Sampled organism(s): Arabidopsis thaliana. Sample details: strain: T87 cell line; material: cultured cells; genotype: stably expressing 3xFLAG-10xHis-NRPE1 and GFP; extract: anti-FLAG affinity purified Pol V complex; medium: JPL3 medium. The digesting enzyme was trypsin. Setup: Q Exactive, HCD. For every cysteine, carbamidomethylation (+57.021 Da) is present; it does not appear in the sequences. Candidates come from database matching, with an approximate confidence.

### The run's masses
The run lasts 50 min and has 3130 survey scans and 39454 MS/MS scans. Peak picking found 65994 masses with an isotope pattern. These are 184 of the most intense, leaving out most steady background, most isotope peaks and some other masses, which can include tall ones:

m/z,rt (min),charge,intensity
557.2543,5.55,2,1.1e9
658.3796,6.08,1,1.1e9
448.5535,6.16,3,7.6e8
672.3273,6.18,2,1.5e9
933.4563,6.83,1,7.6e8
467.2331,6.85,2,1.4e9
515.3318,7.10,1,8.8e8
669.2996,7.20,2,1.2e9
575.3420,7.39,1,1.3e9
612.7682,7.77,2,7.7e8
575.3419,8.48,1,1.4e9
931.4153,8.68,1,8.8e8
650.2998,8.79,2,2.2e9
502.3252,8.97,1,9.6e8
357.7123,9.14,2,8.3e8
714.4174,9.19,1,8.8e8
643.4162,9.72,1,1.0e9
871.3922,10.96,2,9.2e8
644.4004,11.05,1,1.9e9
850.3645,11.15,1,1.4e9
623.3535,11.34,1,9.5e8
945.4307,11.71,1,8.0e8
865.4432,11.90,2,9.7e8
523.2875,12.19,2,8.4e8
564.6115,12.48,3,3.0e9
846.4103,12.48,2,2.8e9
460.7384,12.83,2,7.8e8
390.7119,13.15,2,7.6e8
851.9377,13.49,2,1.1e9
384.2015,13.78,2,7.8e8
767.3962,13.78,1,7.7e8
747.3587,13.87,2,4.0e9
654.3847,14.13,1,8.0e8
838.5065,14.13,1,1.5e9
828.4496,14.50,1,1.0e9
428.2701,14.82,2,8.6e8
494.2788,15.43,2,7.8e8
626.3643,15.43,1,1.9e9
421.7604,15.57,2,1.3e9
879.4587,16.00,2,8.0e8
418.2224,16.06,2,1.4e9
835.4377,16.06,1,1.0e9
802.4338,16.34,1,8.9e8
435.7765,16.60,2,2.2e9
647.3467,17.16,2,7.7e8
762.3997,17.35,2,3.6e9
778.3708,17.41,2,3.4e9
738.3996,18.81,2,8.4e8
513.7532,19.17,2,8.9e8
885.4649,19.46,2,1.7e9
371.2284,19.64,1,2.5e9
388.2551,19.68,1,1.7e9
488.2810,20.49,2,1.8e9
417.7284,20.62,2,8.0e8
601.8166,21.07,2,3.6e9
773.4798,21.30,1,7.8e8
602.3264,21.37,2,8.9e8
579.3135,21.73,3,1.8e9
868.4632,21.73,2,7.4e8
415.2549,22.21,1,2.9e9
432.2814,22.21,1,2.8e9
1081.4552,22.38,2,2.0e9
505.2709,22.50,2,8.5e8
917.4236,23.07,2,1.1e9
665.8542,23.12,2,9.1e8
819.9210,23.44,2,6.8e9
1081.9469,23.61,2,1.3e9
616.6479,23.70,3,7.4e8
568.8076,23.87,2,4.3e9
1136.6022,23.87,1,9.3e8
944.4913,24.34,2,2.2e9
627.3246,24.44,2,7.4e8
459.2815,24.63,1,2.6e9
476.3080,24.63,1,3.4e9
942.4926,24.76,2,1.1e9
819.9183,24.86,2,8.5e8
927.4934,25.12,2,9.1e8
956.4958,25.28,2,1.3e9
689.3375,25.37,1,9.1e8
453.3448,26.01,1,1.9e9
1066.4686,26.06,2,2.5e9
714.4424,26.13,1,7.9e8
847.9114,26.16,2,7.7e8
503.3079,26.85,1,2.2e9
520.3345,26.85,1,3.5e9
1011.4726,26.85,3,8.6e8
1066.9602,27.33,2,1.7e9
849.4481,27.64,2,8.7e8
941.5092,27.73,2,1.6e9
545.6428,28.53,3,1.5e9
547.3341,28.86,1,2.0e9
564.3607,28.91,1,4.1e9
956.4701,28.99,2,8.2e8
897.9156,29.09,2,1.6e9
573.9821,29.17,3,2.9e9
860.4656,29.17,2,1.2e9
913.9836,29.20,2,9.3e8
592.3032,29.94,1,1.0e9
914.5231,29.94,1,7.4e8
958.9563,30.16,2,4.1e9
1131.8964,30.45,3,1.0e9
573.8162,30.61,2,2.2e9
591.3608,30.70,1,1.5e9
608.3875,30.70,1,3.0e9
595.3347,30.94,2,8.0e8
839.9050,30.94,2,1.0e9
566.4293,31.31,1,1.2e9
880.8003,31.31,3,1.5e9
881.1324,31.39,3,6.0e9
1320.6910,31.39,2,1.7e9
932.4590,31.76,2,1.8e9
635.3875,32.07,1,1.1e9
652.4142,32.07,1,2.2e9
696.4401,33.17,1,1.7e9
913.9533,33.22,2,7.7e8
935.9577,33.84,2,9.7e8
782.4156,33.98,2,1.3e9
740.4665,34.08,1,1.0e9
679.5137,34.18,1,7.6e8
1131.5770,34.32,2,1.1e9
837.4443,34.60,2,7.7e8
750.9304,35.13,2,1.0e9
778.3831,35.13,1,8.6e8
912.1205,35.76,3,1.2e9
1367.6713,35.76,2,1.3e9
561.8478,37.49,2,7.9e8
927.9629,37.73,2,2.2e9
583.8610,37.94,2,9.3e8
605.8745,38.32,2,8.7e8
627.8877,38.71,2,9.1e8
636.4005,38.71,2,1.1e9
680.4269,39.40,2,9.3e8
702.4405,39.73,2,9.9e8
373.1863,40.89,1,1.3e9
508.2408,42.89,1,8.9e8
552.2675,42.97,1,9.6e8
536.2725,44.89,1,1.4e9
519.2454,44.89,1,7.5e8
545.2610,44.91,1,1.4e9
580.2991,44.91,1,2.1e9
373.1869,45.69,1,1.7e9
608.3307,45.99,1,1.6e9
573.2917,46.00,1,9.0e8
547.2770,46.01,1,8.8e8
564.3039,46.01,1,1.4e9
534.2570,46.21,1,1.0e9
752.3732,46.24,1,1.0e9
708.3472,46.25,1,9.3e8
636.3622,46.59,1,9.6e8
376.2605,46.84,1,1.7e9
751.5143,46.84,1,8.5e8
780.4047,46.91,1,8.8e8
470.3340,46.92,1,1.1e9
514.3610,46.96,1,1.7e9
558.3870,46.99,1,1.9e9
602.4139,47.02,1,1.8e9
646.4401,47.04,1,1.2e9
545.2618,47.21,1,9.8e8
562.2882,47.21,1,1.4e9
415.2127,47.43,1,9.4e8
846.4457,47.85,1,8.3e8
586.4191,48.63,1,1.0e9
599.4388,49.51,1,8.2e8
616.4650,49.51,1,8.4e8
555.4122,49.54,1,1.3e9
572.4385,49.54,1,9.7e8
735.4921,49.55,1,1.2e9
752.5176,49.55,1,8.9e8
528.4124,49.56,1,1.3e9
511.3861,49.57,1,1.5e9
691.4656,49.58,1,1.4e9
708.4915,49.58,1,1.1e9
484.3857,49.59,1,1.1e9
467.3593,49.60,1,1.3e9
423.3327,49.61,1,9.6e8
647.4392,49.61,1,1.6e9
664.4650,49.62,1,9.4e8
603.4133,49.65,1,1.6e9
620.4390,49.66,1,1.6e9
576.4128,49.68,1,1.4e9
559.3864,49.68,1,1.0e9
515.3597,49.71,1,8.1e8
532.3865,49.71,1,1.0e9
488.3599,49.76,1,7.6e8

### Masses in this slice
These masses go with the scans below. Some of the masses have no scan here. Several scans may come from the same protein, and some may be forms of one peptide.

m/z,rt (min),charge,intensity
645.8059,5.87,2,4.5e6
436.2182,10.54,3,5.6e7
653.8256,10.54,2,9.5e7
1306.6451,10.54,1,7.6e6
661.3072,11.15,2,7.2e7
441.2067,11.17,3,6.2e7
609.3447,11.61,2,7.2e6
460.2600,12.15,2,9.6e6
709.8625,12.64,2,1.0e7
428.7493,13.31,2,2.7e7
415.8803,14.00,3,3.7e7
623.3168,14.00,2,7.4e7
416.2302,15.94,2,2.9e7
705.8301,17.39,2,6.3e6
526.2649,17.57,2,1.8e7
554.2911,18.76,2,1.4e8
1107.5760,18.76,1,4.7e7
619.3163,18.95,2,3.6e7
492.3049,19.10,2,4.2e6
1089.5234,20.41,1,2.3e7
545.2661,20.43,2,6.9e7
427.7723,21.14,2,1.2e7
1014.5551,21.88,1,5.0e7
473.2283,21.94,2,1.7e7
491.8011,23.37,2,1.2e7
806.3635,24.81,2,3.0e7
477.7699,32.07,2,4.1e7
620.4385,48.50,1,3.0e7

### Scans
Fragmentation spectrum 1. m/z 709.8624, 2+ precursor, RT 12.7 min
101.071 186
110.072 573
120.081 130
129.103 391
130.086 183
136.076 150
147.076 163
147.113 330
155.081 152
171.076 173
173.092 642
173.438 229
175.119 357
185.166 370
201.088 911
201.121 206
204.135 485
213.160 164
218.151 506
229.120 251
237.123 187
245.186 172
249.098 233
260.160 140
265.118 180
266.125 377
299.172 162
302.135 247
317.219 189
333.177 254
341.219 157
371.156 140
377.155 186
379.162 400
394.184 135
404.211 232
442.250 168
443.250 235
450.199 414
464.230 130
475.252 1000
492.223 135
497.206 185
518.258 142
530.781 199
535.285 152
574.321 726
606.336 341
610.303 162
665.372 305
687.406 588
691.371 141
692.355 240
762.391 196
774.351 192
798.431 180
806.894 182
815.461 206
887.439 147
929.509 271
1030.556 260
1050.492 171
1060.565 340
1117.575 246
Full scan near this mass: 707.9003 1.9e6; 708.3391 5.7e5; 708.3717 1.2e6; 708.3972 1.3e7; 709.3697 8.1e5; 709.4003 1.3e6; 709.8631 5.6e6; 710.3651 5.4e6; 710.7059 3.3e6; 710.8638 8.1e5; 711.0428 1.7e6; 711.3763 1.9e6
Assigned peaks: [(475.252, "y5"), (201.088, "b2"), (574.321, "y6"), (173.092, "a2"), (687.406, "y7"), (218.151, "y2"), (129.103, "y1-H2O"), (185.166, "int LV-CO"), (147.113, "y1"), (929.509, "y9"), (1030.556, "y10"), (333.177, "y3"), (302.135, "b3"), (404.211, "y4"), (201.121, "y2-NH3"), (815.461, "y8"), (101.071, "Imm-Q"), (130.086, "y1-NH3"), (798.431, "y8-NH3"), (213.160, "int LV"), (341.219, "int QLV"), (371.156, "b4-H2O")]
Candidates:
1. AETSTNQLVAADAK - 99%

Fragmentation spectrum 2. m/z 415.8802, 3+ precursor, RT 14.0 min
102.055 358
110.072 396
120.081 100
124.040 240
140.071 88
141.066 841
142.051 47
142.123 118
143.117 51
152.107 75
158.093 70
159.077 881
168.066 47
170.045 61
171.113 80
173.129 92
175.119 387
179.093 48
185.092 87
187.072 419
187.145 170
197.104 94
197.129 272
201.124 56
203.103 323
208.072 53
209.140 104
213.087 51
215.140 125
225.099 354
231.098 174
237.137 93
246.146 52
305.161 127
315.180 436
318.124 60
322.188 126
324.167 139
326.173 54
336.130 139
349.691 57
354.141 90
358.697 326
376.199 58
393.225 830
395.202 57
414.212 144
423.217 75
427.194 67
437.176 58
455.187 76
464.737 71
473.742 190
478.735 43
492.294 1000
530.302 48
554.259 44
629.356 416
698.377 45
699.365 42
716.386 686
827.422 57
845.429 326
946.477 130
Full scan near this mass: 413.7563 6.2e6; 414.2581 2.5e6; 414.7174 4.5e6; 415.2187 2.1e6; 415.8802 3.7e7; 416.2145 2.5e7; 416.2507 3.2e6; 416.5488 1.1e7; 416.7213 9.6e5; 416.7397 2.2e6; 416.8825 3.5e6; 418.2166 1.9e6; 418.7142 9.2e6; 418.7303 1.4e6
Assigned peaks: [(492.294, "y4"), (159.077, "a2"), (393.225, "y3"), (716.386, "y6"), (315.180, "y5++"), (187.072, "b2"), (629.356, "y5"), (110.072, "Imm-H"), (175.119, "y1"), (102.055, "Imm-E"), (225.099, "int SH"), (358.697, "y6++"), (845.429, "y7"), (203.103, "int TE-CO"), (197.129, "int LT-H2O"), (473.742, "y8++"), (231.098, "int TE"), (187.145, "int LT-CO"), (414.212, "y7-H2O++"), (324.167, "int SHV"), (336.130, "int ESH-H2O"), (946.477, "y8"), (305.161, "y2-NH3"), (322.188, "y2"), (215.140, "int LT"), (209.140, "int HV-CO"), (120.081, "Imm-F"), (197.104, "int SH-CO"), (237.137, "int HV"), (354.141, "int ESH"), (171.113, "int VA"), (455.187, "int TESH"), (423.217, "y7++"), (464.737, "y8-H2O++"), (158.093, "y1-NH3"), (376.199, "y3-NH3"), (827.422, "y7-H2O"), (349.691, "y6-H2O++"), (395.202, "int SHVA"), (143.117, "int VA-CO"), (213.087, "int TE-H2O"), (698.377, "y6-H2O"), (699.365, "y6-NH3")]
Candidates:
1. GELTESHVAFR - 99%

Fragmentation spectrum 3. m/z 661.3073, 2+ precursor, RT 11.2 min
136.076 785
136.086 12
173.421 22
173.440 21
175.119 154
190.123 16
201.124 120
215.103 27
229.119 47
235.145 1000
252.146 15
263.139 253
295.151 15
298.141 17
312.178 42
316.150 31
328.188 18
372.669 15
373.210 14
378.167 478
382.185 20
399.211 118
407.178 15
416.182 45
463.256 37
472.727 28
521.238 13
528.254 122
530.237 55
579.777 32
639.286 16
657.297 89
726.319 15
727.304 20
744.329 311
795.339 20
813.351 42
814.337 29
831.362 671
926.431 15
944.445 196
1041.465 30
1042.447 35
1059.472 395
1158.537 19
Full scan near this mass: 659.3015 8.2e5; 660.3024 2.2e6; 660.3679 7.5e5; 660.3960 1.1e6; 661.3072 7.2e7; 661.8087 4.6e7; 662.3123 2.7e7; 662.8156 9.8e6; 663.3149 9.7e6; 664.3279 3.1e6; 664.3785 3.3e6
Assigned peaks: [(235.145, "a2"), (136.076, "Imm-Y"), (831.362, "y7"), (378.167, "b3"), (1059.472, "y9"), (744.329, "y6"), (263.139, "b2"), (944.445, "y8"), (175.119, "y1"), (528.254, "y4"), (201.124, "int LS"), (399.211, "y3"), (657.297, "y5"), (530.237, "y9++"), (229.119, "int DL"), (416.182, "y7++"), (813.351, "y7-H2O"), (312.178, "y2"), (1042.447, "y9-NH3"), (579.777, "y10++"), (316.150, "int DLS"), (1041.465, "y9-H2O"), (814.337, "y7-NH3"), (472.727, "y8++"), (215.103, "int VD"), (382.185, "y3-NH3"), (727.304, "y6-NH3"), (1158.537, "y10"), (328.188, "int VDL"), (298.141, "int DLS-H2O"), (639.286, "y5-H2O"), (372.669, "y6++"), (926.431, "y8-H2O"), (295.151, "y2-NH3"), (726.319, "y6-H2O"), (407.178, "y7-H2O++"), (521.238, "y9-H2O++")]
Candidates:
1. YVDLSSEESHR - 99%

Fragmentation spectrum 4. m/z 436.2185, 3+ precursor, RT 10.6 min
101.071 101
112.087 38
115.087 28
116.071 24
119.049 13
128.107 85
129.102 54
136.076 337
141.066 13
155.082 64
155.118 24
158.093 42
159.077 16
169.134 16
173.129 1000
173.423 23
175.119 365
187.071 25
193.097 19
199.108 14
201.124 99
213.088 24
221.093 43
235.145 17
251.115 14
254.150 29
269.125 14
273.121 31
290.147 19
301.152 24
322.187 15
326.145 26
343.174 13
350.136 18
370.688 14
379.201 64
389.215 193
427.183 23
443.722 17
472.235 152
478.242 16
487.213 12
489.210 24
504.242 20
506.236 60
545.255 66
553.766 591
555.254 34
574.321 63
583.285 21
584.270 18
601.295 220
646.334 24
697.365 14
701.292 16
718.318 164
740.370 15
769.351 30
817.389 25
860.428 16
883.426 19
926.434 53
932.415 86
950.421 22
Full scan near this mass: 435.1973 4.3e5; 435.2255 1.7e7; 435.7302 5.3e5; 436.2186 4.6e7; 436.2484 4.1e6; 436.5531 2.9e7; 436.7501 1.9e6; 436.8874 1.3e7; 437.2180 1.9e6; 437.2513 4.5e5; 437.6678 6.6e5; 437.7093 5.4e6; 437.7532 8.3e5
Assigned peaks: [(173.129, "a2"), (553.766, "y9++"), (175.119, "y1"), (136.076, "Imm-Y"), (601.295, "y5"), (389.215, "y3"), (472.235, "y8++"), (201.124, "b2"), (545.255, "y9-NH3++"), (379.201, "y6++"), (506.236, "int YGER"), (926.434, "y8-NH3"), (221.093, "int YG"), (158.093, "y1-NH3"), (112.087, "Imm-R-NH3"), (273.121, "y2-NH3"), (187.071, "int GE"), (213.088, "int PD"), (301.152, "y5++"), (427.183, "int PDVD"), (583.285, "y5-H2O"), (504.242, "y4"), (193.097, "int YG-CO"), (290.147, "y2"), (584.270, "y5-NH3"), (350.136, "int YGE"), (443.722, "y7++"), (159.077, "int GE-CO"), (740.370, "y6-NH3"), (370.688, "y6-NH3++"), (343.174, "int GER"), (487.213, "y4-NH3")]
Candidates:
1. TVYGERPDVDR - 99%

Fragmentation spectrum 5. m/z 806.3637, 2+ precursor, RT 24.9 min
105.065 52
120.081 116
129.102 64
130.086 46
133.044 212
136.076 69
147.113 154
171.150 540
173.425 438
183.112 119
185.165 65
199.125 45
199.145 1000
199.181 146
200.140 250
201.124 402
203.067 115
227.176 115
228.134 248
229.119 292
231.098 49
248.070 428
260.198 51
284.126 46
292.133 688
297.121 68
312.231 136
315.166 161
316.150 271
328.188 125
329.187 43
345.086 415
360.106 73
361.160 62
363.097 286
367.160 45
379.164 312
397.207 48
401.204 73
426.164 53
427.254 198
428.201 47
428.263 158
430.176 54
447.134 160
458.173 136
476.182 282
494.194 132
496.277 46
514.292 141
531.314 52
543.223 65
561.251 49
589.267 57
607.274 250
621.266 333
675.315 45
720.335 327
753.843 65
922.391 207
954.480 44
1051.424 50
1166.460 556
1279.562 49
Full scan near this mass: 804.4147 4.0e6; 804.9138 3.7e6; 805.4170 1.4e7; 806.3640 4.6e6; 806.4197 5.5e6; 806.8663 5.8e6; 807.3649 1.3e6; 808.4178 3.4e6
Assigned peaks: [(1166.460, "b10"), (201.124, "y2-H2O"), (621.266, "b5"), (720.335, "b6"), (316.150, "y3-NH3"), (922.391, "b8"), (315.166, "y3-H2O"), (360.106, "int DED"), (136.076, "Imm-Y"), (753.843, "b13++"), (1051.424, "b9"), (1279.562, "b11")]
Candidates:
1. DRGYEVSDEDINLS - 99%

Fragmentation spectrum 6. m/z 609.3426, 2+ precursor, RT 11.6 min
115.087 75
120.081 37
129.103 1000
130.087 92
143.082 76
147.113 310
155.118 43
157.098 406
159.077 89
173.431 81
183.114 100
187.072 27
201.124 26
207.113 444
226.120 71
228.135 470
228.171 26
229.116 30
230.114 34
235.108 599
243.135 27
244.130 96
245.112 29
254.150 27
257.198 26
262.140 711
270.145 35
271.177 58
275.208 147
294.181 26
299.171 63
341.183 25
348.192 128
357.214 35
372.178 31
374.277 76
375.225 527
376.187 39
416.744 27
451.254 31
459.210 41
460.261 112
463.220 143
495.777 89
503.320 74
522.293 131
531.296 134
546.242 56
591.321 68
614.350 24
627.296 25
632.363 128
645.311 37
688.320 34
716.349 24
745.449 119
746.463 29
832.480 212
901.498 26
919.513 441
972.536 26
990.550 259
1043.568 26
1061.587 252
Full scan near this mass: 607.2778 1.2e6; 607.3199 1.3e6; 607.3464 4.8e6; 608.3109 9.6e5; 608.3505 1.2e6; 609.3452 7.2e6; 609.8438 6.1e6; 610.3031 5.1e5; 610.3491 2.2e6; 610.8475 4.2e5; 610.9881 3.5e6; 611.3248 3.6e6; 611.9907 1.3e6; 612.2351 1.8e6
Assigned peaks: [(129.103, "a2"), (228.135, "b3"), (919.513, "y8"), (157.098, "b2"), (147.113, "y1"), (990.550, "y9"), (1061.587, "y10"), (832.480, "y7"), (275.208, "y2"), (531.296, "y10++"), (522.293, "y10-H2O++"), (632.363, "y5"), (745.449, "y6"), (460.261, "y8++"), (183.114, "int SL-H2O"), (130.087, "y1-NH3"), (159.077, "int AS"), (495.777, "y9++"), (143.082, "int AA"), (374.277, "y3"), (115.087, "int AA-CO"), (503.320, "y4"), (299.171, "b4"), (271.177, "a4"), (459.210, "int SLEE"), (357.214, "int EVK"), (230.114, "int AAS"), (451.254, "y8-H2O++"), (372.178, "int LEE"), (243.135, "int LE"), (416.744, "y7++"), (257.198, "y2-H2O"), (201.124, "int SL"), (1043.568, "y10-H2O"), (901.498, "y8-H2O"), (972.536, "y9-H2O"), (228.171, "int VK"), (614.350, "y5-H2O")]
Candidates:
1. GVAASSLEEVKK - 99%

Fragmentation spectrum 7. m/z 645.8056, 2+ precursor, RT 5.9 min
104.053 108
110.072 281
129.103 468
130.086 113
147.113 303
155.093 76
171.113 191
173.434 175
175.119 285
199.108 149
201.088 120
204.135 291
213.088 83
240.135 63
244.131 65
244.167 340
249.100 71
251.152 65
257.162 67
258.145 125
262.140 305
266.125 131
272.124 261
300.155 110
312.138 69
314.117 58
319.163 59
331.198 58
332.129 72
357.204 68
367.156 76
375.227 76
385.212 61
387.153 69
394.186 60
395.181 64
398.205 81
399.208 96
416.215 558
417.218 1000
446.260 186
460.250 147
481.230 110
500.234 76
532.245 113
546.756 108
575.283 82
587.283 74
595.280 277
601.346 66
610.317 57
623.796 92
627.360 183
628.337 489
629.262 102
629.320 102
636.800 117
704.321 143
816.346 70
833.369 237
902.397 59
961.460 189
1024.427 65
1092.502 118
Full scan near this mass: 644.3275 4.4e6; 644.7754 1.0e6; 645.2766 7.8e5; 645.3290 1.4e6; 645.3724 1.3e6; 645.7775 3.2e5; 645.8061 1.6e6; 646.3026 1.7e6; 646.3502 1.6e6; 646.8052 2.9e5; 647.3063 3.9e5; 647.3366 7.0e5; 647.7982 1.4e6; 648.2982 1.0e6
Assigned peaks: [(129.103, "y1-H2O"), (147.113, "y1"), (595.280, "y10++"), (833.369, "y7"), (171.113, "a2"), (961.460, "y8"), (199.108, "b2"), (460.250, "y4"), (704.321, "y6"), (258.145, "y2-NH3"), (1092.502, "y9"), (636.800, "parent-H2O++"), (130.086, "y1-NH3"), (481.230, "y8++"), (104.053, "Imm-M"), (546.756, "y9++"), (575.283, "y5"), (587.283, "b5"), (816.346, "y7-NH3"), (312.138, "b3-H2O"), (257.162, "y2-H2O"), (902.397, "b8")]
Candidates:
1. TPMKEEDANQK - 99%

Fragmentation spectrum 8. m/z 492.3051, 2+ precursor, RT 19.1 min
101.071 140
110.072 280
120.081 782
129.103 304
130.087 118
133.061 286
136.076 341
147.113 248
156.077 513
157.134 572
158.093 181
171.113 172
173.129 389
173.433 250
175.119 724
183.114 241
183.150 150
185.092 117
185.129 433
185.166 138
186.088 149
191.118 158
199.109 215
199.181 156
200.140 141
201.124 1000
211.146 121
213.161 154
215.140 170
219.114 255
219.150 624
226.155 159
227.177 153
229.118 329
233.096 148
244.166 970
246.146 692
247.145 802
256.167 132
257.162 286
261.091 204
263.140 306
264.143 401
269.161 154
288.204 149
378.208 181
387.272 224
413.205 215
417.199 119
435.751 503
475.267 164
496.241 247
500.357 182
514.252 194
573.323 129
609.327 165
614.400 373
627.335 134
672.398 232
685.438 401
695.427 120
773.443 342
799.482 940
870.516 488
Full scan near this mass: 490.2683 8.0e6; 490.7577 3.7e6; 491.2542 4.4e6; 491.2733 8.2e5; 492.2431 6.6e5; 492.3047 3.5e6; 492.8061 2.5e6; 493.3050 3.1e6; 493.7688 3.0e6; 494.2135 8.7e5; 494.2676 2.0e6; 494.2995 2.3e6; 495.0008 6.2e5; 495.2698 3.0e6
Assigned peaks: [(799.482, "y7"), (175.119, "y1"), (157.134, "a2"), (870.516, "y8"), (185.129, "b2"), (685.438, "y6"), (614.400, "y5"), (387.272, "y3"), (500.357, "y4"), (158.093, "y1-NH3"), (288.204, "y2")]
Candidates:
1. LANANLVLR - 99%

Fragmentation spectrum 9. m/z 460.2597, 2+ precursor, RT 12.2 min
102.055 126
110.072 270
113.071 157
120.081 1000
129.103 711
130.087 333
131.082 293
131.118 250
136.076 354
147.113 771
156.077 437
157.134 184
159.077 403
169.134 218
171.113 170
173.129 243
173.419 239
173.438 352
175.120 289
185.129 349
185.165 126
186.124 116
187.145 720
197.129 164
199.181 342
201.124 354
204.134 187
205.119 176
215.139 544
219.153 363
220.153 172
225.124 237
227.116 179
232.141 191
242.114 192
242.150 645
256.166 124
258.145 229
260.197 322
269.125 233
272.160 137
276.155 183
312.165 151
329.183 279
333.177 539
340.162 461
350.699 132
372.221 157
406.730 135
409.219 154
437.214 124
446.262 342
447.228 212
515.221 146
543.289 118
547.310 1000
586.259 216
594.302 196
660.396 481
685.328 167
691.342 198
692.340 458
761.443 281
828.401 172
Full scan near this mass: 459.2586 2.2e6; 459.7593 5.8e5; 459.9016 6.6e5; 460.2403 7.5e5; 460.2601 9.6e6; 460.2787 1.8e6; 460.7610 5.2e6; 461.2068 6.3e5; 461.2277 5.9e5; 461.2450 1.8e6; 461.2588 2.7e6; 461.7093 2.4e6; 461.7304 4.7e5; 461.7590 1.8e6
Assigned peaks: [(547.310, "y5"), (147.113, "y1"), (129.103, "y1-H2O"), (333.177, "y3"), (660.396, "y6"), (159.077, "b2"), (446.262, "y4"), (130.087, "y1-NH3"), (131.082, "a2"), (761.443, "y7"), (258.145, "y2-H2O"), (242.114, "b3-H2O"), (276.155, "y2"), (372.221, "y7-H2O++"), (272.160, "int TLG"), (102.055, "Imm-E")]
Candidates:
1. ASTITLGEK - 99%

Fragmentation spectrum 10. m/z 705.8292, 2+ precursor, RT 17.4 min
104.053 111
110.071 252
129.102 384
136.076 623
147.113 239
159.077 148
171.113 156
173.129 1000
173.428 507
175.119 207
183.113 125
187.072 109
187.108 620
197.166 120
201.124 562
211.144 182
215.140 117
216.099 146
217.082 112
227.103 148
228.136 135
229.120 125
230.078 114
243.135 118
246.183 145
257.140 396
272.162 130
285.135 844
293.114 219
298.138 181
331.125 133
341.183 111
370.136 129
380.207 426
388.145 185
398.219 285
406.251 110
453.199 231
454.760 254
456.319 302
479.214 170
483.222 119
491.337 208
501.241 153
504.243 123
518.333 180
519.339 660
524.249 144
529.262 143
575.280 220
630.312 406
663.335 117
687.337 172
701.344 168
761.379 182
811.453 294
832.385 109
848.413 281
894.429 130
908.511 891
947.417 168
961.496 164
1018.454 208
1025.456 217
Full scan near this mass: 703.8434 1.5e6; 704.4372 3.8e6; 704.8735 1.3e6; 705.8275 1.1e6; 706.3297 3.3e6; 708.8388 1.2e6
Assigned peaks: [(173.129, "a2"), (201.124, "b2"), (1025.456, "y9"), (175.119, "y1"), (524.249, "y4"), (183.113, "b2-H2O")]
Candidates:
1. TVGQGNCGLFSDR - 40%
2. something unlisted - 60%

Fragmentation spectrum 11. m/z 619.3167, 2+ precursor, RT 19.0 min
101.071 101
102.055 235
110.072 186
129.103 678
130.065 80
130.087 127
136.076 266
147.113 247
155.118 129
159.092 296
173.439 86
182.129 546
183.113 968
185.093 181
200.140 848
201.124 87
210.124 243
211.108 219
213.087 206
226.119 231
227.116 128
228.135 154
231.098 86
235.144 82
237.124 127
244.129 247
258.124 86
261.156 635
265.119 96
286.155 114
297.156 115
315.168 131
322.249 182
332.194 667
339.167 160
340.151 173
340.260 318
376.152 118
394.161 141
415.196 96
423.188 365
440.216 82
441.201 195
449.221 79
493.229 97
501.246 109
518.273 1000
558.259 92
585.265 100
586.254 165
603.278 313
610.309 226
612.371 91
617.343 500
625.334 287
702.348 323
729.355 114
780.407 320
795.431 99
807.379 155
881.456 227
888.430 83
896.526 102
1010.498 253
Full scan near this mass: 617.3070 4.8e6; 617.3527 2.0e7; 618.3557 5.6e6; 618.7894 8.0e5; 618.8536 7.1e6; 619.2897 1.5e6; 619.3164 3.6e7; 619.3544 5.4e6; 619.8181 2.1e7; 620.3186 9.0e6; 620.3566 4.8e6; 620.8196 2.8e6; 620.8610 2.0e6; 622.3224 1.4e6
Assigned peaks: [(518.273, "y4"), (200.140, "a2"), (129.103, "y1-H2O"), (332.194, "y3"), (261.156, "y2"), (617.343, "y5"), (702.348, "b6-H2O"), (780.407, "y6"), (603.278, "b5-H2O"), (159.092, "Imm-W"), (136.076, "Imm-Y"), (1010.498, "y8"), (244.129, "y2-NH3"), (147.113, "y1"), (210.124, "b2-H2O"), (102.055, "Imm-E"), (881.456, "y7"), (610.309, "parent-H2O++"), (211.108, "b2-NH3"), (213.087, "int ET-H2O"), (441.201, "b4-NH3"), (340.151, "b3-NH3"), (339.167, "b3-H2O"), (228.135, "b2"), (394.161, "int ETY"), (315.168, "y3-NH3"), (130.087, "y1-NH3"), (237.124, "int TY-CO"), (376.152, "int ETY-H2O"), (286.155, "int VW"), (501.246, "y4-NH3"), (101.071, "a1"), (493.229, "int VETY"), (265.119, "int TY"), (258.124, "int WA"), (231.098, "int ET"), (888.430, "b7-H2O"), (440.216, "b4-H2O"), (449.221, "int YVW")]
Candidates:
1. QVETYVWANK - 99%

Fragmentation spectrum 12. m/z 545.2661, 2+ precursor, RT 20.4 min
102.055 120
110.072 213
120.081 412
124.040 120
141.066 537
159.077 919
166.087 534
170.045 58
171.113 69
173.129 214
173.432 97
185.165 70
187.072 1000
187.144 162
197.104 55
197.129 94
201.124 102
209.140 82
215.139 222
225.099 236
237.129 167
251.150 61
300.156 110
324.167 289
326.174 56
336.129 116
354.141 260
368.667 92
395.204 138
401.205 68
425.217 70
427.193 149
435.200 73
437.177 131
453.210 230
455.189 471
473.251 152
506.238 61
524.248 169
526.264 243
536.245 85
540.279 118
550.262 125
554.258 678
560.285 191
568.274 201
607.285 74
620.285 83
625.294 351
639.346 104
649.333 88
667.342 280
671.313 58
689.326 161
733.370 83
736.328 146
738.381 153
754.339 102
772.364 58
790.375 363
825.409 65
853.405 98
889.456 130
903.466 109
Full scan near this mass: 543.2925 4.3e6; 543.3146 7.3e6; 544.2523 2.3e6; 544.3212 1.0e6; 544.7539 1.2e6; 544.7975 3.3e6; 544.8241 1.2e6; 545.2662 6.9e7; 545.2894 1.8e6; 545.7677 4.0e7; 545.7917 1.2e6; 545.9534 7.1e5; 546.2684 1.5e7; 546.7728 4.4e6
Relative to scan 2, the neutral mass is about 156.10 Da lighter. Recurring here: scan 2's b2. Shifted by that mass: that scan's y2 to 166.087 (y1 here), y5 to 473.251 (y4 here), y6 to 560.285 (y5 here), y7 to 689.326 (y6 here), y8 to 790.375 (y7 here).
Assigned peaks: [(187.072, "b2"), (159.077, "a2"), (166.087, "y1"), (455.189, "int TESH"), (120.081, "Imm-F"), (790.375, "y7"), (324.167, "int SHV"), (354.141, "int ESH"), (453.210, "int ESHV"), (110.072, "Imm-H"), (560.285, "y5"), (689.326, "y6"), (473.251, "y4"), (736.328, "b7-H2O"), (395.204, "int SHVA"), (102.055, "Imm-E"), (336.129, "int ESH-H2O"), (300.156, "b3"), (903.466, "y8"), (754.339, "b7"), (853.405, "b8"), (368.667, "b7-H2O++"), (401.205, "b4"), (825.409, "a8"), (772.364, "y7-H2O"), (671.313, "y6-H2O")]
Candidates:
1. GELTESHVAF - 99%

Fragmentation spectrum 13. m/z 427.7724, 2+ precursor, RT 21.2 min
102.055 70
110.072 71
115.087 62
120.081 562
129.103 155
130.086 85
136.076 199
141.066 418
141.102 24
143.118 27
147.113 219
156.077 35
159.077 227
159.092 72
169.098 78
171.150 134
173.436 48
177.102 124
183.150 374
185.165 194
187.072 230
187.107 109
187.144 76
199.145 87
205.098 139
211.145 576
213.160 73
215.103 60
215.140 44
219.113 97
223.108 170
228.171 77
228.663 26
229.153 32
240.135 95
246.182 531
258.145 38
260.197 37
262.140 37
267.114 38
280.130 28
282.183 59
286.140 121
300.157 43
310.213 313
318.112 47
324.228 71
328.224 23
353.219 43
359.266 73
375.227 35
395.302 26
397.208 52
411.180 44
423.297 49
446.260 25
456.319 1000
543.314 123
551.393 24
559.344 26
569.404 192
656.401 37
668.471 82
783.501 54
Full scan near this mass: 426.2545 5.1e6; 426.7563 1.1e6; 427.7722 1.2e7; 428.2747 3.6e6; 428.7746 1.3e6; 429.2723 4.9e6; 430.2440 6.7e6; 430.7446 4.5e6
Assigned peaks: [(456.319, "y4"), (246.182, "y2"), (310.213, "int VIP"), (187.072, "b2"), (159.077, "a2"), (147.113, "y1"), (569.404, "y5"), (129.103, "y1-H2O"), (286.140, "b3"), (130.086, "y1-NH3"), (668.471, "y6"), (228.171, "y2-H2O"), (359.266, "y3"), (324.228, "int IPI"), (783.501, "y7"), (423.297, "int VIPI"), (258.145, "a3"), (229.153, "y2-NH3"), (228.663, "y4++")]
Candidates:
1. ADVIPIVK - 99%

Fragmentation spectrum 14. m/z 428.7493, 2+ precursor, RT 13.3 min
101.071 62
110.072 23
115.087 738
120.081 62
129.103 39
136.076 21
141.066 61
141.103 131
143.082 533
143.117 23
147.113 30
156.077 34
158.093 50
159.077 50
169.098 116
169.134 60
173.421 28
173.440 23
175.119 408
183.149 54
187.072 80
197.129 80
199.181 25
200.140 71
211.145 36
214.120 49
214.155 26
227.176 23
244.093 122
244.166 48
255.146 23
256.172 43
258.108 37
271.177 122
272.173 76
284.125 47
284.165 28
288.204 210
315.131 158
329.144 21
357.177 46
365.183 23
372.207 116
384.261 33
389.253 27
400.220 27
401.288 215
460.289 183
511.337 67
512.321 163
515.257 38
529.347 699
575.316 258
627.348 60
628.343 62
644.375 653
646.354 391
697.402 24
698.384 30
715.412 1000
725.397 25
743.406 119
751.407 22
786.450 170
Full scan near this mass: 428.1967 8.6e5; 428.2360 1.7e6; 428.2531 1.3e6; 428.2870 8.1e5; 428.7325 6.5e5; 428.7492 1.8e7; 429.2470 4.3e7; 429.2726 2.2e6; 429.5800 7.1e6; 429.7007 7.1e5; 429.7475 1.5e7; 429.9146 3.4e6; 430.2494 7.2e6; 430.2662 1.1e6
Assigned peaks: [(175.119, "y1"), (646.354, "y6"), (575.316, "y5"), (288.204, "y2"), (460.289, "y4"), (271.177, "y2-NH3"), (743.406, "y7"), (372.207, "y7++"), (628.343, "y6-H2O"), (183.149, "a2"), (158.093, "y1-NH3"), (284.125, "int PAD"), (258.108, "int ADA"), (211.145, "b2"), (389.253, "y3"), (725.397, "y7-H2O")]
Candidates:
1. LPADATLR - 99%
Probably mixed in: AAADQILR (2+, m/z 429.25): b2 143.082, b3 214.120, b4 329.144, y3 401.288, y4 529.347, y5 644.375, y6 715.412, y7 786.450

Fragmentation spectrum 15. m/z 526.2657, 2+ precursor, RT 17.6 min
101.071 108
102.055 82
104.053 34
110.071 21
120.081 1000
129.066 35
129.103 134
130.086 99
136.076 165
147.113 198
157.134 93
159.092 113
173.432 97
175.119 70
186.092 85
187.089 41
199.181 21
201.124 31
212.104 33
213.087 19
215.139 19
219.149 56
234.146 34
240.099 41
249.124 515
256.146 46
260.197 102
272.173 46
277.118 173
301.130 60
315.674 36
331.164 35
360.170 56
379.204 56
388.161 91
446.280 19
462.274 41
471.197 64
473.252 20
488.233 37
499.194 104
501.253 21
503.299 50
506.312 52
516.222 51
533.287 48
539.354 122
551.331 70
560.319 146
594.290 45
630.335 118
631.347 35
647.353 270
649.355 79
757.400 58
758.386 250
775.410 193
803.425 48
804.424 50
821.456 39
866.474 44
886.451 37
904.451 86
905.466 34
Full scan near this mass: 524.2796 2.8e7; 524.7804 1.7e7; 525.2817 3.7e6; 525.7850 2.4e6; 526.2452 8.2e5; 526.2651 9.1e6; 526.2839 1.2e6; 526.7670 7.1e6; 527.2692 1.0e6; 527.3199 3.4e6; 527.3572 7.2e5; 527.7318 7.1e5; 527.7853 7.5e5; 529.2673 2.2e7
Assigned peaks: [(120.081, "Imm-F"), (249.124, "a2"), (647.353, "y6"), (758.386, "y7-NH3"), (147.113, "y1"), (775.410, "y7"), (277.118, "b2"), (560.319, "y5"), (129.103, "y1-H2O"), (159.092, "Imm-W"), (101.071, "Imm-Q"), (260.197, "y2"), (130.086, "y1-NH3"), (388.161, "int SGGW"), (904.451, "y8"), (102.055, "Imm-E"), (301.130, "int GGW"), (757.400, "y7-H2O"), (379.204, "y7-H2O++"), (503.299, "y4"), (886.451, "y8-H2O"), (446.280, "y3")]
Candidates:
1. FEQSGGWIK - 99%

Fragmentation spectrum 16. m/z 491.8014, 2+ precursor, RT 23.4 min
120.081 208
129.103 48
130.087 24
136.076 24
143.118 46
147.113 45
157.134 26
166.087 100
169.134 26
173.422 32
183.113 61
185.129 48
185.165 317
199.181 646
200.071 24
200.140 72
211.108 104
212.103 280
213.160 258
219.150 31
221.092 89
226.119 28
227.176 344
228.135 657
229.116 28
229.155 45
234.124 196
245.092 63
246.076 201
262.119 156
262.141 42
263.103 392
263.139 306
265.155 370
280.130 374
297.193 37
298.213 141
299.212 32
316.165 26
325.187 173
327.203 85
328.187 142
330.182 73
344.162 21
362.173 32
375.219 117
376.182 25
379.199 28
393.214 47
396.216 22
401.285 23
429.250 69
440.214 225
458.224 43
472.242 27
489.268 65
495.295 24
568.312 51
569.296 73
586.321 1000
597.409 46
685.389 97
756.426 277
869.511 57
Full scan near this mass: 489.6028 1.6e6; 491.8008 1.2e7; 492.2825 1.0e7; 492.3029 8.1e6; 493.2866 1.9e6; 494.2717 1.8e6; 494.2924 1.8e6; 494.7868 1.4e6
Assigned peaks: [(586.321, "y5"), (199.181, "a2"), (227.176, "b2"), (756.426, "y7"), (440.214, "int PNID"), (325.187, "int PNI"), (298.213, "b3"), (685.389, "y6"), (569.296, "y5-NH3"), (489.268, "y4"), (869.511, "y8"), (568.312, "y5-H2O"), (129.103, "y1-H2O"), (147.113, "y1"), (262.141, "y2"), (472.242, "y4-NH3"), (130.087, "y1-NH3")]
Candidates:
1. LLAVPNIDK - 99%

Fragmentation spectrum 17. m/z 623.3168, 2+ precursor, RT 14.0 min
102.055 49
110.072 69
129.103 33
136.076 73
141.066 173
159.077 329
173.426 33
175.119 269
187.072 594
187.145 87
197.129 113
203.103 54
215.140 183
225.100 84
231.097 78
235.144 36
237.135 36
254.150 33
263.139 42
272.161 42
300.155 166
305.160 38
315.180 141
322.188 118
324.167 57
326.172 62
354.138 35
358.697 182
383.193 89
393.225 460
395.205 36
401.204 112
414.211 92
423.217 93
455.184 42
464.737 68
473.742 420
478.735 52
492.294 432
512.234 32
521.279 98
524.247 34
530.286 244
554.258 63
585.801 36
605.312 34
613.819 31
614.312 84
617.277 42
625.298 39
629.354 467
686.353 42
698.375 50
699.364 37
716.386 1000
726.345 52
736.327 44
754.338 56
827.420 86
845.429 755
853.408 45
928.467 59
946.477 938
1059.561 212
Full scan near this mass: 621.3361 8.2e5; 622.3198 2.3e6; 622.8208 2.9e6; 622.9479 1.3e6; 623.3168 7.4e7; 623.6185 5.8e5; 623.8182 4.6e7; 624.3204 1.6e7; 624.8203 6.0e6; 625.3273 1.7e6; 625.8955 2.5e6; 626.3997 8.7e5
Same neutral mass as scan 2, in a different charge state and at about the same time. The peaks in common include that scan's y5, y5++, y6, y6++, y7, y7++, y8 and y8++.
Assigned peaks: [(716.386, "y6"), (946.477, "y8"), (845.429, "y7"), (187.072, "b2"), (629.354, "y5"), (393.225, "y3"), (492.294, "y4"), (473.742, "y8++"), (159.077, "a2"), (175.119, "y1"), (530.286, "y9++"), (1059.561, "y9"), (215.140, "int LT"), (358.697, "y6++"), (300.155, "b3"), (315.180, "y5++"), (322.188, "y2"), (197.129, "int LT-H2O"), (401.204, "b4"), (521.279, "y9-H2O++"), (423.217, "y7++"), (414.211, "y7-H2O++"), (383.193, "b4-H2O"), (187.145, "int LT-CO"), (827.420, "y7-H2O"), (225.100, "int SH"), (614.312, "parent-H2O++"), (231.097, "int TE"), (110.072, "Imm-H"), (464.737, "y8-H2O++"), (928.467, "y8-H2O"), (324.167, "int SHV"), (754.338, "b7"), (203.103, "int TE-CO"), (726.345, "a7"), (698.375, "y6-H2O"), (102.055, "Imm-E"), (853.408, "b8"), (736.327, "b7-H2O"), (617.277, "b6"), (272.161, "a3"), (305.160, "y2-NH3"), (699.364, "y6-NH3"), (237.135, "int HV"), (585.801, "y10-H2O++"), (395.205, "int SHVA"), (512.234, "b5-H2O")]
Candidates:
1. GELTESHVAFR - 99%

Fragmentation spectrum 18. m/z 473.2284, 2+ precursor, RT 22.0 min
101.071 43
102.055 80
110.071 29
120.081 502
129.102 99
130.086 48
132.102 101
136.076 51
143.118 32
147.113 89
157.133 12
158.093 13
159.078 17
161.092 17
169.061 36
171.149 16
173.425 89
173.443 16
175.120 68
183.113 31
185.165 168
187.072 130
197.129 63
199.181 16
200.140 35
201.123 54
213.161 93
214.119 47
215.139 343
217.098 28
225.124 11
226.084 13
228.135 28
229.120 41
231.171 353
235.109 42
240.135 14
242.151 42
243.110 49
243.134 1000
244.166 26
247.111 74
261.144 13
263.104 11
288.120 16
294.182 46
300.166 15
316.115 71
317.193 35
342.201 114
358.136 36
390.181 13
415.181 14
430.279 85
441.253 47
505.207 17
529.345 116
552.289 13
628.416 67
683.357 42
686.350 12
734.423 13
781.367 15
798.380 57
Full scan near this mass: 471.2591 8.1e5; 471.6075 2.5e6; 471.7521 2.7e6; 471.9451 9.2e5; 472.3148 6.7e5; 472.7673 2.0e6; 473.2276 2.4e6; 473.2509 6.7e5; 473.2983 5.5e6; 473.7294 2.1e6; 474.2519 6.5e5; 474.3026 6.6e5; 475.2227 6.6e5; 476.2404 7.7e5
Assigned peaks: [(120.081, "Imm-F"), (129.102, "y1-H2O"), (147.113, "y1"), (798.380, "y6"), (130.086, "y1-NH3"), (441.253, "y3"), (294.182, "y2"), (101.071, "Imm-Q"), (683.357, "y5"), (235.109, "a2"), (505.207, "b4"), (552.289, "y4-NH3"), (263.104, "b2")]
Candidates:
1. FDNQFFK - 98%

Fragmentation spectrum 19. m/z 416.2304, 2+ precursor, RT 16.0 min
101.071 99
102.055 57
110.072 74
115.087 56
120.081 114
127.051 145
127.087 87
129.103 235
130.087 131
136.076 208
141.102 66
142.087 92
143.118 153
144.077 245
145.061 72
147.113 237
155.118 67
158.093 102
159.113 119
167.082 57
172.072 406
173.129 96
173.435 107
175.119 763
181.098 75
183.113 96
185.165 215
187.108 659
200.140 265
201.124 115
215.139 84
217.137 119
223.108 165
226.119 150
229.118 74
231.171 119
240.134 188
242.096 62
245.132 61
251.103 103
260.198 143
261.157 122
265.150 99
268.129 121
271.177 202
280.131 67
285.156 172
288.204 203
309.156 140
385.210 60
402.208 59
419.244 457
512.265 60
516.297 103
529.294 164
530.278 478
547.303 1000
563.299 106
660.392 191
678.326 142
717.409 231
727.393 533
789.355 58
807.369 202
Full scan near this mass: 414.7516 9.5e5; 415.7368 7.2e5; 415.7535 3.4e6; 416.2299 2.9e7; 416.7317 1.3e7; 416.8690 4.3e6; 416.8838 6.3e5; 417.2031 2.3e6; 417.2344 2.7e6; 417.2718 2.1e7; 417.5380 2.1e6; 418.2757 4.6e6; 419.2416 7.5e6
Assigned peaks: [(547.303, "y4"), (175.119, "y1"), (530.278, "y4-NH3"), (419.244, "y3"), (172.072, "b2"), (144.077, "a2"), (717.409, "y6"), (288.204, "y2"), (271.177, "y2-NH3"), (660.392, "y5"), (285.156, "b3"), (529.294, "y4-H2O"), (268.129, "b3-NH3"), (158.093, "y1-NH3"), (101.071, "Imm-Q")]
Candidates:
1. NGLQMLR - 99%

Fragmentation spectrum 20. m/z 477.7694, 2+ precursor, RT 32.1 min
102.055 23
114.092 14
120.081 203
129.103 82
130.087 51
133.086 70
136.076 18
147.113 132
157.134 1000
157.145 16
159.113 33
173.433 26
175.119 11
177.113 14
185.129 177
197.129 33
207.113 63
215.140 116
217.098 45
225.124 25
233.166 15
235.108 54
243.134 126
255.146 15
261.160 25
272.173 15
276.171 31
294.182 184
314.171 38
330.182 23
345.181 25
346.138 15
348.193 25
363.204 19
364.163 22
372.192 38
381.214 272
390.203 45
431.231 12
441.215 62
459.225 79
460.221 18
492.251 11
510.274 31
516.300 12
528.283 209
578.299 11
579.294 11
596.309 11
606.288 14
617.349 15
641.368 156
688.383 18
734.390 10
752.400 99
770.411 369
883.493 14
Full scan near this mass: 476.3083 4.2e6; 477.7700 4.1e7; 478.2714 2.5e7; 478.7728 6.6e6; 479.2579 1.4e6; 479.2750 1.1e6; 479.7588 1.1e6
Assigned peaks: [(157.134, "a2"), (770.411, "y6"), (381.214, "y3"), (528.283, "y4"), (120.081, "Imm-F"), (294.182, "y2"), (185.129, "b2"), (641.368, "y5"), (147.113, "y1"), (243.134, "int IE"), (215.140, "int IE-CO"), (752.400, "y6-H2O"), (129.103, "y1-H2O"), (207.113, "int FS-CO"), (235.108, "int FS"), (130.087, "y1-NH3"), (390.203, "int ELF"), (217.098, "int FS-H2O"), (372.192, "int ELF-H2O"), (314.171, "b3"), (276.171, "y2-H2O"), (510.274, "y4-H2O"), (348.193, "int LFS"), (225.124, "int IE-H2O"), (261.160, "int LF"), (330.182, "int LFS-H2O"), (102.055, "Imm-E"), (363.204, "y3-H2O"), (233.166, "int LF-CO"), (883.493, "y7")]
Candidates:
1. AIELFSFK - 99%

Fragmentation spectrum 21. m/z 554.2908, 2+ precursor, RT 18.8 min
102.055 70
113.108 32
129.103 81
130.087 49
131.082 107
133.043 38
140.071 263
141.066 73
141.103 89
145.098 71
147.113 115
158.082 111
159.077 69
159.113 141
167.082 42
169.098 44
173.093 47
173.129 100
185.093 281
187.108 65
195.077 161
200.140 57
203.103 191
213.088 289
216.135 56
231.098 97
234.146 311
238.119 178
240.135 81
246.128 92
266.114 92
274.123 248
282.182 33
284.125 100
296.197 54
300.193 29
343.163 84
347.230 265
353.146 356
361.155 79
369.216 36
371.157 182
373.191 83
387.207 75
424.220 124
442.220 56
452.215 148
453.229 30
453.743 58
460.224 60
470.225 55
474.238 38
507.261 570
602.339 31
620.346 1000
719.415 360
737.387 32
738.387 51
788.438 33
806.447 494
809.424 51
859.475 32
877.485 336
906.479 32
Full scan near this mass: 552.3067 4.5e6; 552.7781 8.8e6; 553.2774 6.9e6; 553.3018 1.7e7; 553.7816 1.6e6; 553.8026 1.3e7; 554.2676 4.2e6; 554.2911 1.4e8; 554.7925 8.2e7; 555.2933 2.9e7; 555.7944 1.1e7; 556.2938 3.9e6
Assigned peaks: [(620.346, "y5"), (507.261, "y4"), (806.447, "y7"), (719.415, "y6"), (877.485, "y8"), (234.146, "y2"), (213.088, "b2-H2O"), (347.230, "y3"), (274.123, "int LC"), (203.103, "a2"), (371.157, "b4-H2O"), (159.113, "int SV-CO"), (147.113, "y1"), (131.082, "int AS-CO"), (284.125, "b3-H2O"), (231.098, "b2"), (246.128, "int LC-CO"), (373.191, "int VLC"), (129.103, "y1-H2O"), (361.155, "int CLS"), (387.207, "int LCL"), (141.066, "int AS-H2O"), (145.098, "int TA-CO"), (102.055, "a1"), (159.077, "int AS"), (187.108, "int SV"), (460.224, "int SVLC"), (216.135, "y2-H2O"), (470.225, "b5-H2O"), (130.087, "y1-NH3"), (173.093, "int TA"), (169.098, "int SV-H2O"), (133.043, "Imm-C(cam)"), (474.238, "int LCLS"), (788.438, "y7-H2O"), (282.182, "int SVL-H2O"), (859.475, "y8-H2O"), (602.339, "y5-H2O"), (300.193, "int SVL")]
Candidates:
1. ETASVLCLSK - 99%

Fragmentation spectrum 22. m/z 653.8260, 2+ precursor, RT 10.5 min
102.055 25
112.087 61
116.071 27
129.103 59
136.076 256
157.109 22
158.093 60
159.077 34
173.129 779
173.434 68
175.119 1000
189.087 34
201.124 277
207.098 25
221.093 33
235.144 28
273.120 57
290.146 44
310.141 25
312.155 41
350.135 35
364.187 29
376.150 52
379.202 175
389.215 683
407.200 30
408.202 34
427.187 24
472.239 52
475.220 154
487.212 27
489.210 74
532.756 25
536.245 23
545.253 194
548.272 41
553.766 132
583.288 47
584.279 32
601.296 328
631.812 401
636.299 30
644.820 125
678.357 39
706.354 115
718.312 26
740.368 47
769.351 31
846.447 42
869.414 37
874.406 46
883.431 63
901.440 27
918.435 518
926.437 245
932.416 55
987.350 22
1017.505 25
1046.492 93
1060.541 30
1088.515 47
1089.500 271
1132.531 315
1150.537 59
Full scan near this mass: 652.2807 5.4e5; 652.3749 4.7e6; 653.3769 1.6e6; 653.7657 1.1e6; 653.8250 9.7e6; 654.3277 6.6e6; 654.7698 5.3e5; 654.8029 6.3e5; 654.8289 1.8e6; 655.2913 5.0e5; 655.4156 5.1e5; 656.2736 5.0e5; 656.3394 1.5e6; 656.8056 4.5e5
The same neutral mass as scan 4, at another charge and at about the same time. The peaks in common include that scan's b2, y1, y2, y3, y5, y6++, y8++ and y9++.
Assigned peaks: [(175.119, "y1"), (173.129, "a2"), (389.215, "y3"), (918.435, "b8"), (601.296, "y5"), (1132.531, "b10"), (201.124, "b2"), (1089.500, "y9-NH3"), (136.076, "Imm-Y"), (926.437, "y8-NH3"), (545.253, "y9-NH3++"), (379.202, "y6++"), (553.766, "y9++"), (644.820, "parent-H2O++"), (706.354, "b6"), (112.087, "Imm-R-NH3"), (158.093, "y1-NH3"), (273.120, "y2-NH3"), (472.239, "y8++"), (740.368, "y6-NH3"), (1088.515, "y9-H2O"), (583.288, "y5-H2O"), (290.146, "y2"), (312.155, "int PDV"), (678.357, "a6"), (869.414, "y7-NH3"), (350.135, "int YGE"), (221.093, "int YG"), (364.187, "b3"), (487.212, "y4-NH3"), (1017.505, "b9"), (102.055, "Imm-E"), (427.187, "int PDVD"), (157.109, "y1-H2O")]
Candidates:
1. TVYGERPDVDR - 99%

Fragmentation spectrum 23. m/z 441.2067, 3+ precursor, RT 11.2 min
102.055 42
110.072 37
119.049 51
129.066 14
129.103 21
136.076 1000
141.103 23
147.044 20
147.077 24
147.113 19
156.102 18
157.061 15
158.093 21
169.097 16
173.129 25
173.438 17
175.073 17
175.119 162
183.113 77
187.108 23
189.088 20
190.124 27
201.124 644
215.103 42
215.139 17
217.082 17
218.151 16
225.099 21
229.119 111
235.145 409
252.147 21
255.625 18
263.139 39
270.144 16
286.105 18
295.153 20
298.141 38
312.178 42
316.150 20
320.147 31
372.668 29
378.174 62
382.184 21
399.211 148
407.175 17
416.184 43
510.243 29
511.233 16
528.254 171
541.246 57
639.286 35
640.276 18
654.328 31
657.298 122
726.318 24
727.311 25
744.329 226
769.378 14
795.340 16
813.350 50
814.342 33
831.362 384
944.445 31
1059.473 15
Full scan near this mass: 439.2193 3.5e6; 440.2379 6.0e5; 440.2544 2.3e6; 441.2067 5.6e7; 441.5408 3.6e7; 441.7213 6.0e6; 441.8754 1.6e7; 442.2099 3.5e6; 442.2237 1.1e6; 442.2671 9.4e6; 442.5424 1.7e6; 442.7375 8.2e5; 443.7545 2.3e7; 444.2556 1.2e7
The same neutral mass as scan 3, in a different charge state and at about the same time. Shared peaks include scan 3's y4, y5, y6, y6++, y7, y7++, y8 and y9.
Assigned peaks: [(136.076, "Imm-Y"), (201.124, "int LS"), (235.145, "a2"), (831.362, "y7"), (744.329, "y6"), (528.254, "y4"), (175.119, "y1"), (399.211, "y3"), (657.298, "y5"), (229.119, "int DL"), (183.113, "int LS-H2O"), (813.350, "y7-H2O"), (416.184, "y7++"), (102.055, "Imm-E"), (215.103, "int VD"), (312.178, "y2"), (263.139, "b2"), (298.141, "int DLS-H2O"), (110.072, "Imm-H"), (639.286, "y5-H2O"), (814.342, "y7-NH3"), (320.147, "y5-H2O++"), (944.445, "y8"), (510.243, "y4-H2O"), (372.668, "y6++"), (173.129, "int LS-CO"), (147.077, "int SS-CO"), (726.318, "y6-H2O"), (187.108, "int VD-CO"), (382.184, "y3-NH3"), (225.099, "int SH"), (158.093, "y1-NH3"), (295.153, "y2-NH3"), (189.088, "int SE-CO"), (316.150, "int DLS"), (255.625, "y4-H2O++"), (640.276, "y5-NH3"), (407.175, "y7-H2O++"), (217.082, "int SE"), (175.073, "int SS"), (157.061, "int SS-H2O"), (1059.473, "y9")]
Candidates:
1. YVDLSSEESHR - 99%

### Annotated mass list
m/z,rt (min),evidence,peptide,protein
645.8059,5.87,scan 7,TPMKEEDANQK,AOX1A
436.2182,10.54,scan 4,TVYGERPDVDR,NRPE5A
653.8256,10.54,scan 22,TVYGERPDVDR,NRPE5A
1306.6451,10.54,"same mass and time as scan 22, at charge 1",TVYGERPDVDR,NRPE5A
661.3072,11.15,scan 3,YVDLSSEESHR,NRPE5A
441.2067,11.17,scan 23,YVDLSSEESHR,NRPE5A
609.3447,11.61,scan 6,GVAASSLEEVKK,At2g20420
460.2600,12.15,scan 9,ASTITLGEK,AOX1A
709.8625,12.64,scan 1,AETSTNQLVAADAK,At2g20420
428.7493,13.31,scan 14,LPADATLR,AOX1A
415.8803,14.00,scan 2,GELTESHVAFR,NRPE5A
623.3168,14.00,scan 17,GELTESHVAFR,NRPE5A
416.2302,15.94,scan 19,NGLQMLR,NRPE5A
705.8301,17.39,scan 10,TVGQGNCGLFSDR (only a guess),"PER57, if the peptide is right"
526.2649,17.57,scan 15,FEQSGGWIK,AOX1A (or a close relative)
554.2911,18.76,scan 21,ETASVLCLSK,NRPE5A
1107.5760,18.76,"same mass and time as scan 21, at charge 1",ETASVLCLSK,NRPE5A
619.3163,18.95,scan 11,QVETYVWANK,AIG2B
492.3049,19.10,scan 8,LANANLVLR,hypothetical protein (A0A7G2FFY4)
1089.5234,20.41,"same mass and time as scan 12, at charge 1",GELTESHVAF,NRPE5A
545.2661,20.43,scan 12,GELTESHVAF,NRPE5A
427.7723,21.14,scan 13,ADVIPIVK,EIF6-2
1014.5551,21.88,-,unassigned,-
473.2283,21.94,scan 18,FDNQFFK,PER57
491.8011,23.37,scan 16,LLAVPNIDK,hypothetical protein (A0A7G2FFY4)
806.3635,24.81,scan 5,DRGYEVSDEDINLS,NRPE5A
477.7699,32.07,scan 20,AIELFSFK,NRPE5A
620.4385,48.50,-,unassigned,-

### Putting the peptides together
- Scans 1 and 6: 2 peptides of Succinate--CoA ligase [ADP-forming] subunit beta, mitochondrial (At2g20420, O82662). These scans cover residues 48-59 and 236-249 of its 421 residues.
- Scans 2, 3, 4, 5, 12, 17, 19, 20, 21, 22 and 23: 8 peptides of DNA-directed RNA polymerase V subunit 5A (NRPE5A, Q9M1J2). These scans cover residues 7-27, 34-54, 60-70, 131-138 and 209-219 of its 222 residues.
- Scans 7, 9, 14 and 15: 4 peptides of Ubiquinol oxidase 1a, mitochondrial (AOX1A, Q39219). These scans cover residues 63-82, 205-213 and 307-314 of its 354 residues. 1 of the peptides could also come from a close relative.
- Scans 8 and 16: 2 peptides of hypothetical protein (AT9943_LOCUS22036, A0A7G2FFY4). These scans cover residues 77-85 and 127-135 of its 1845 residues.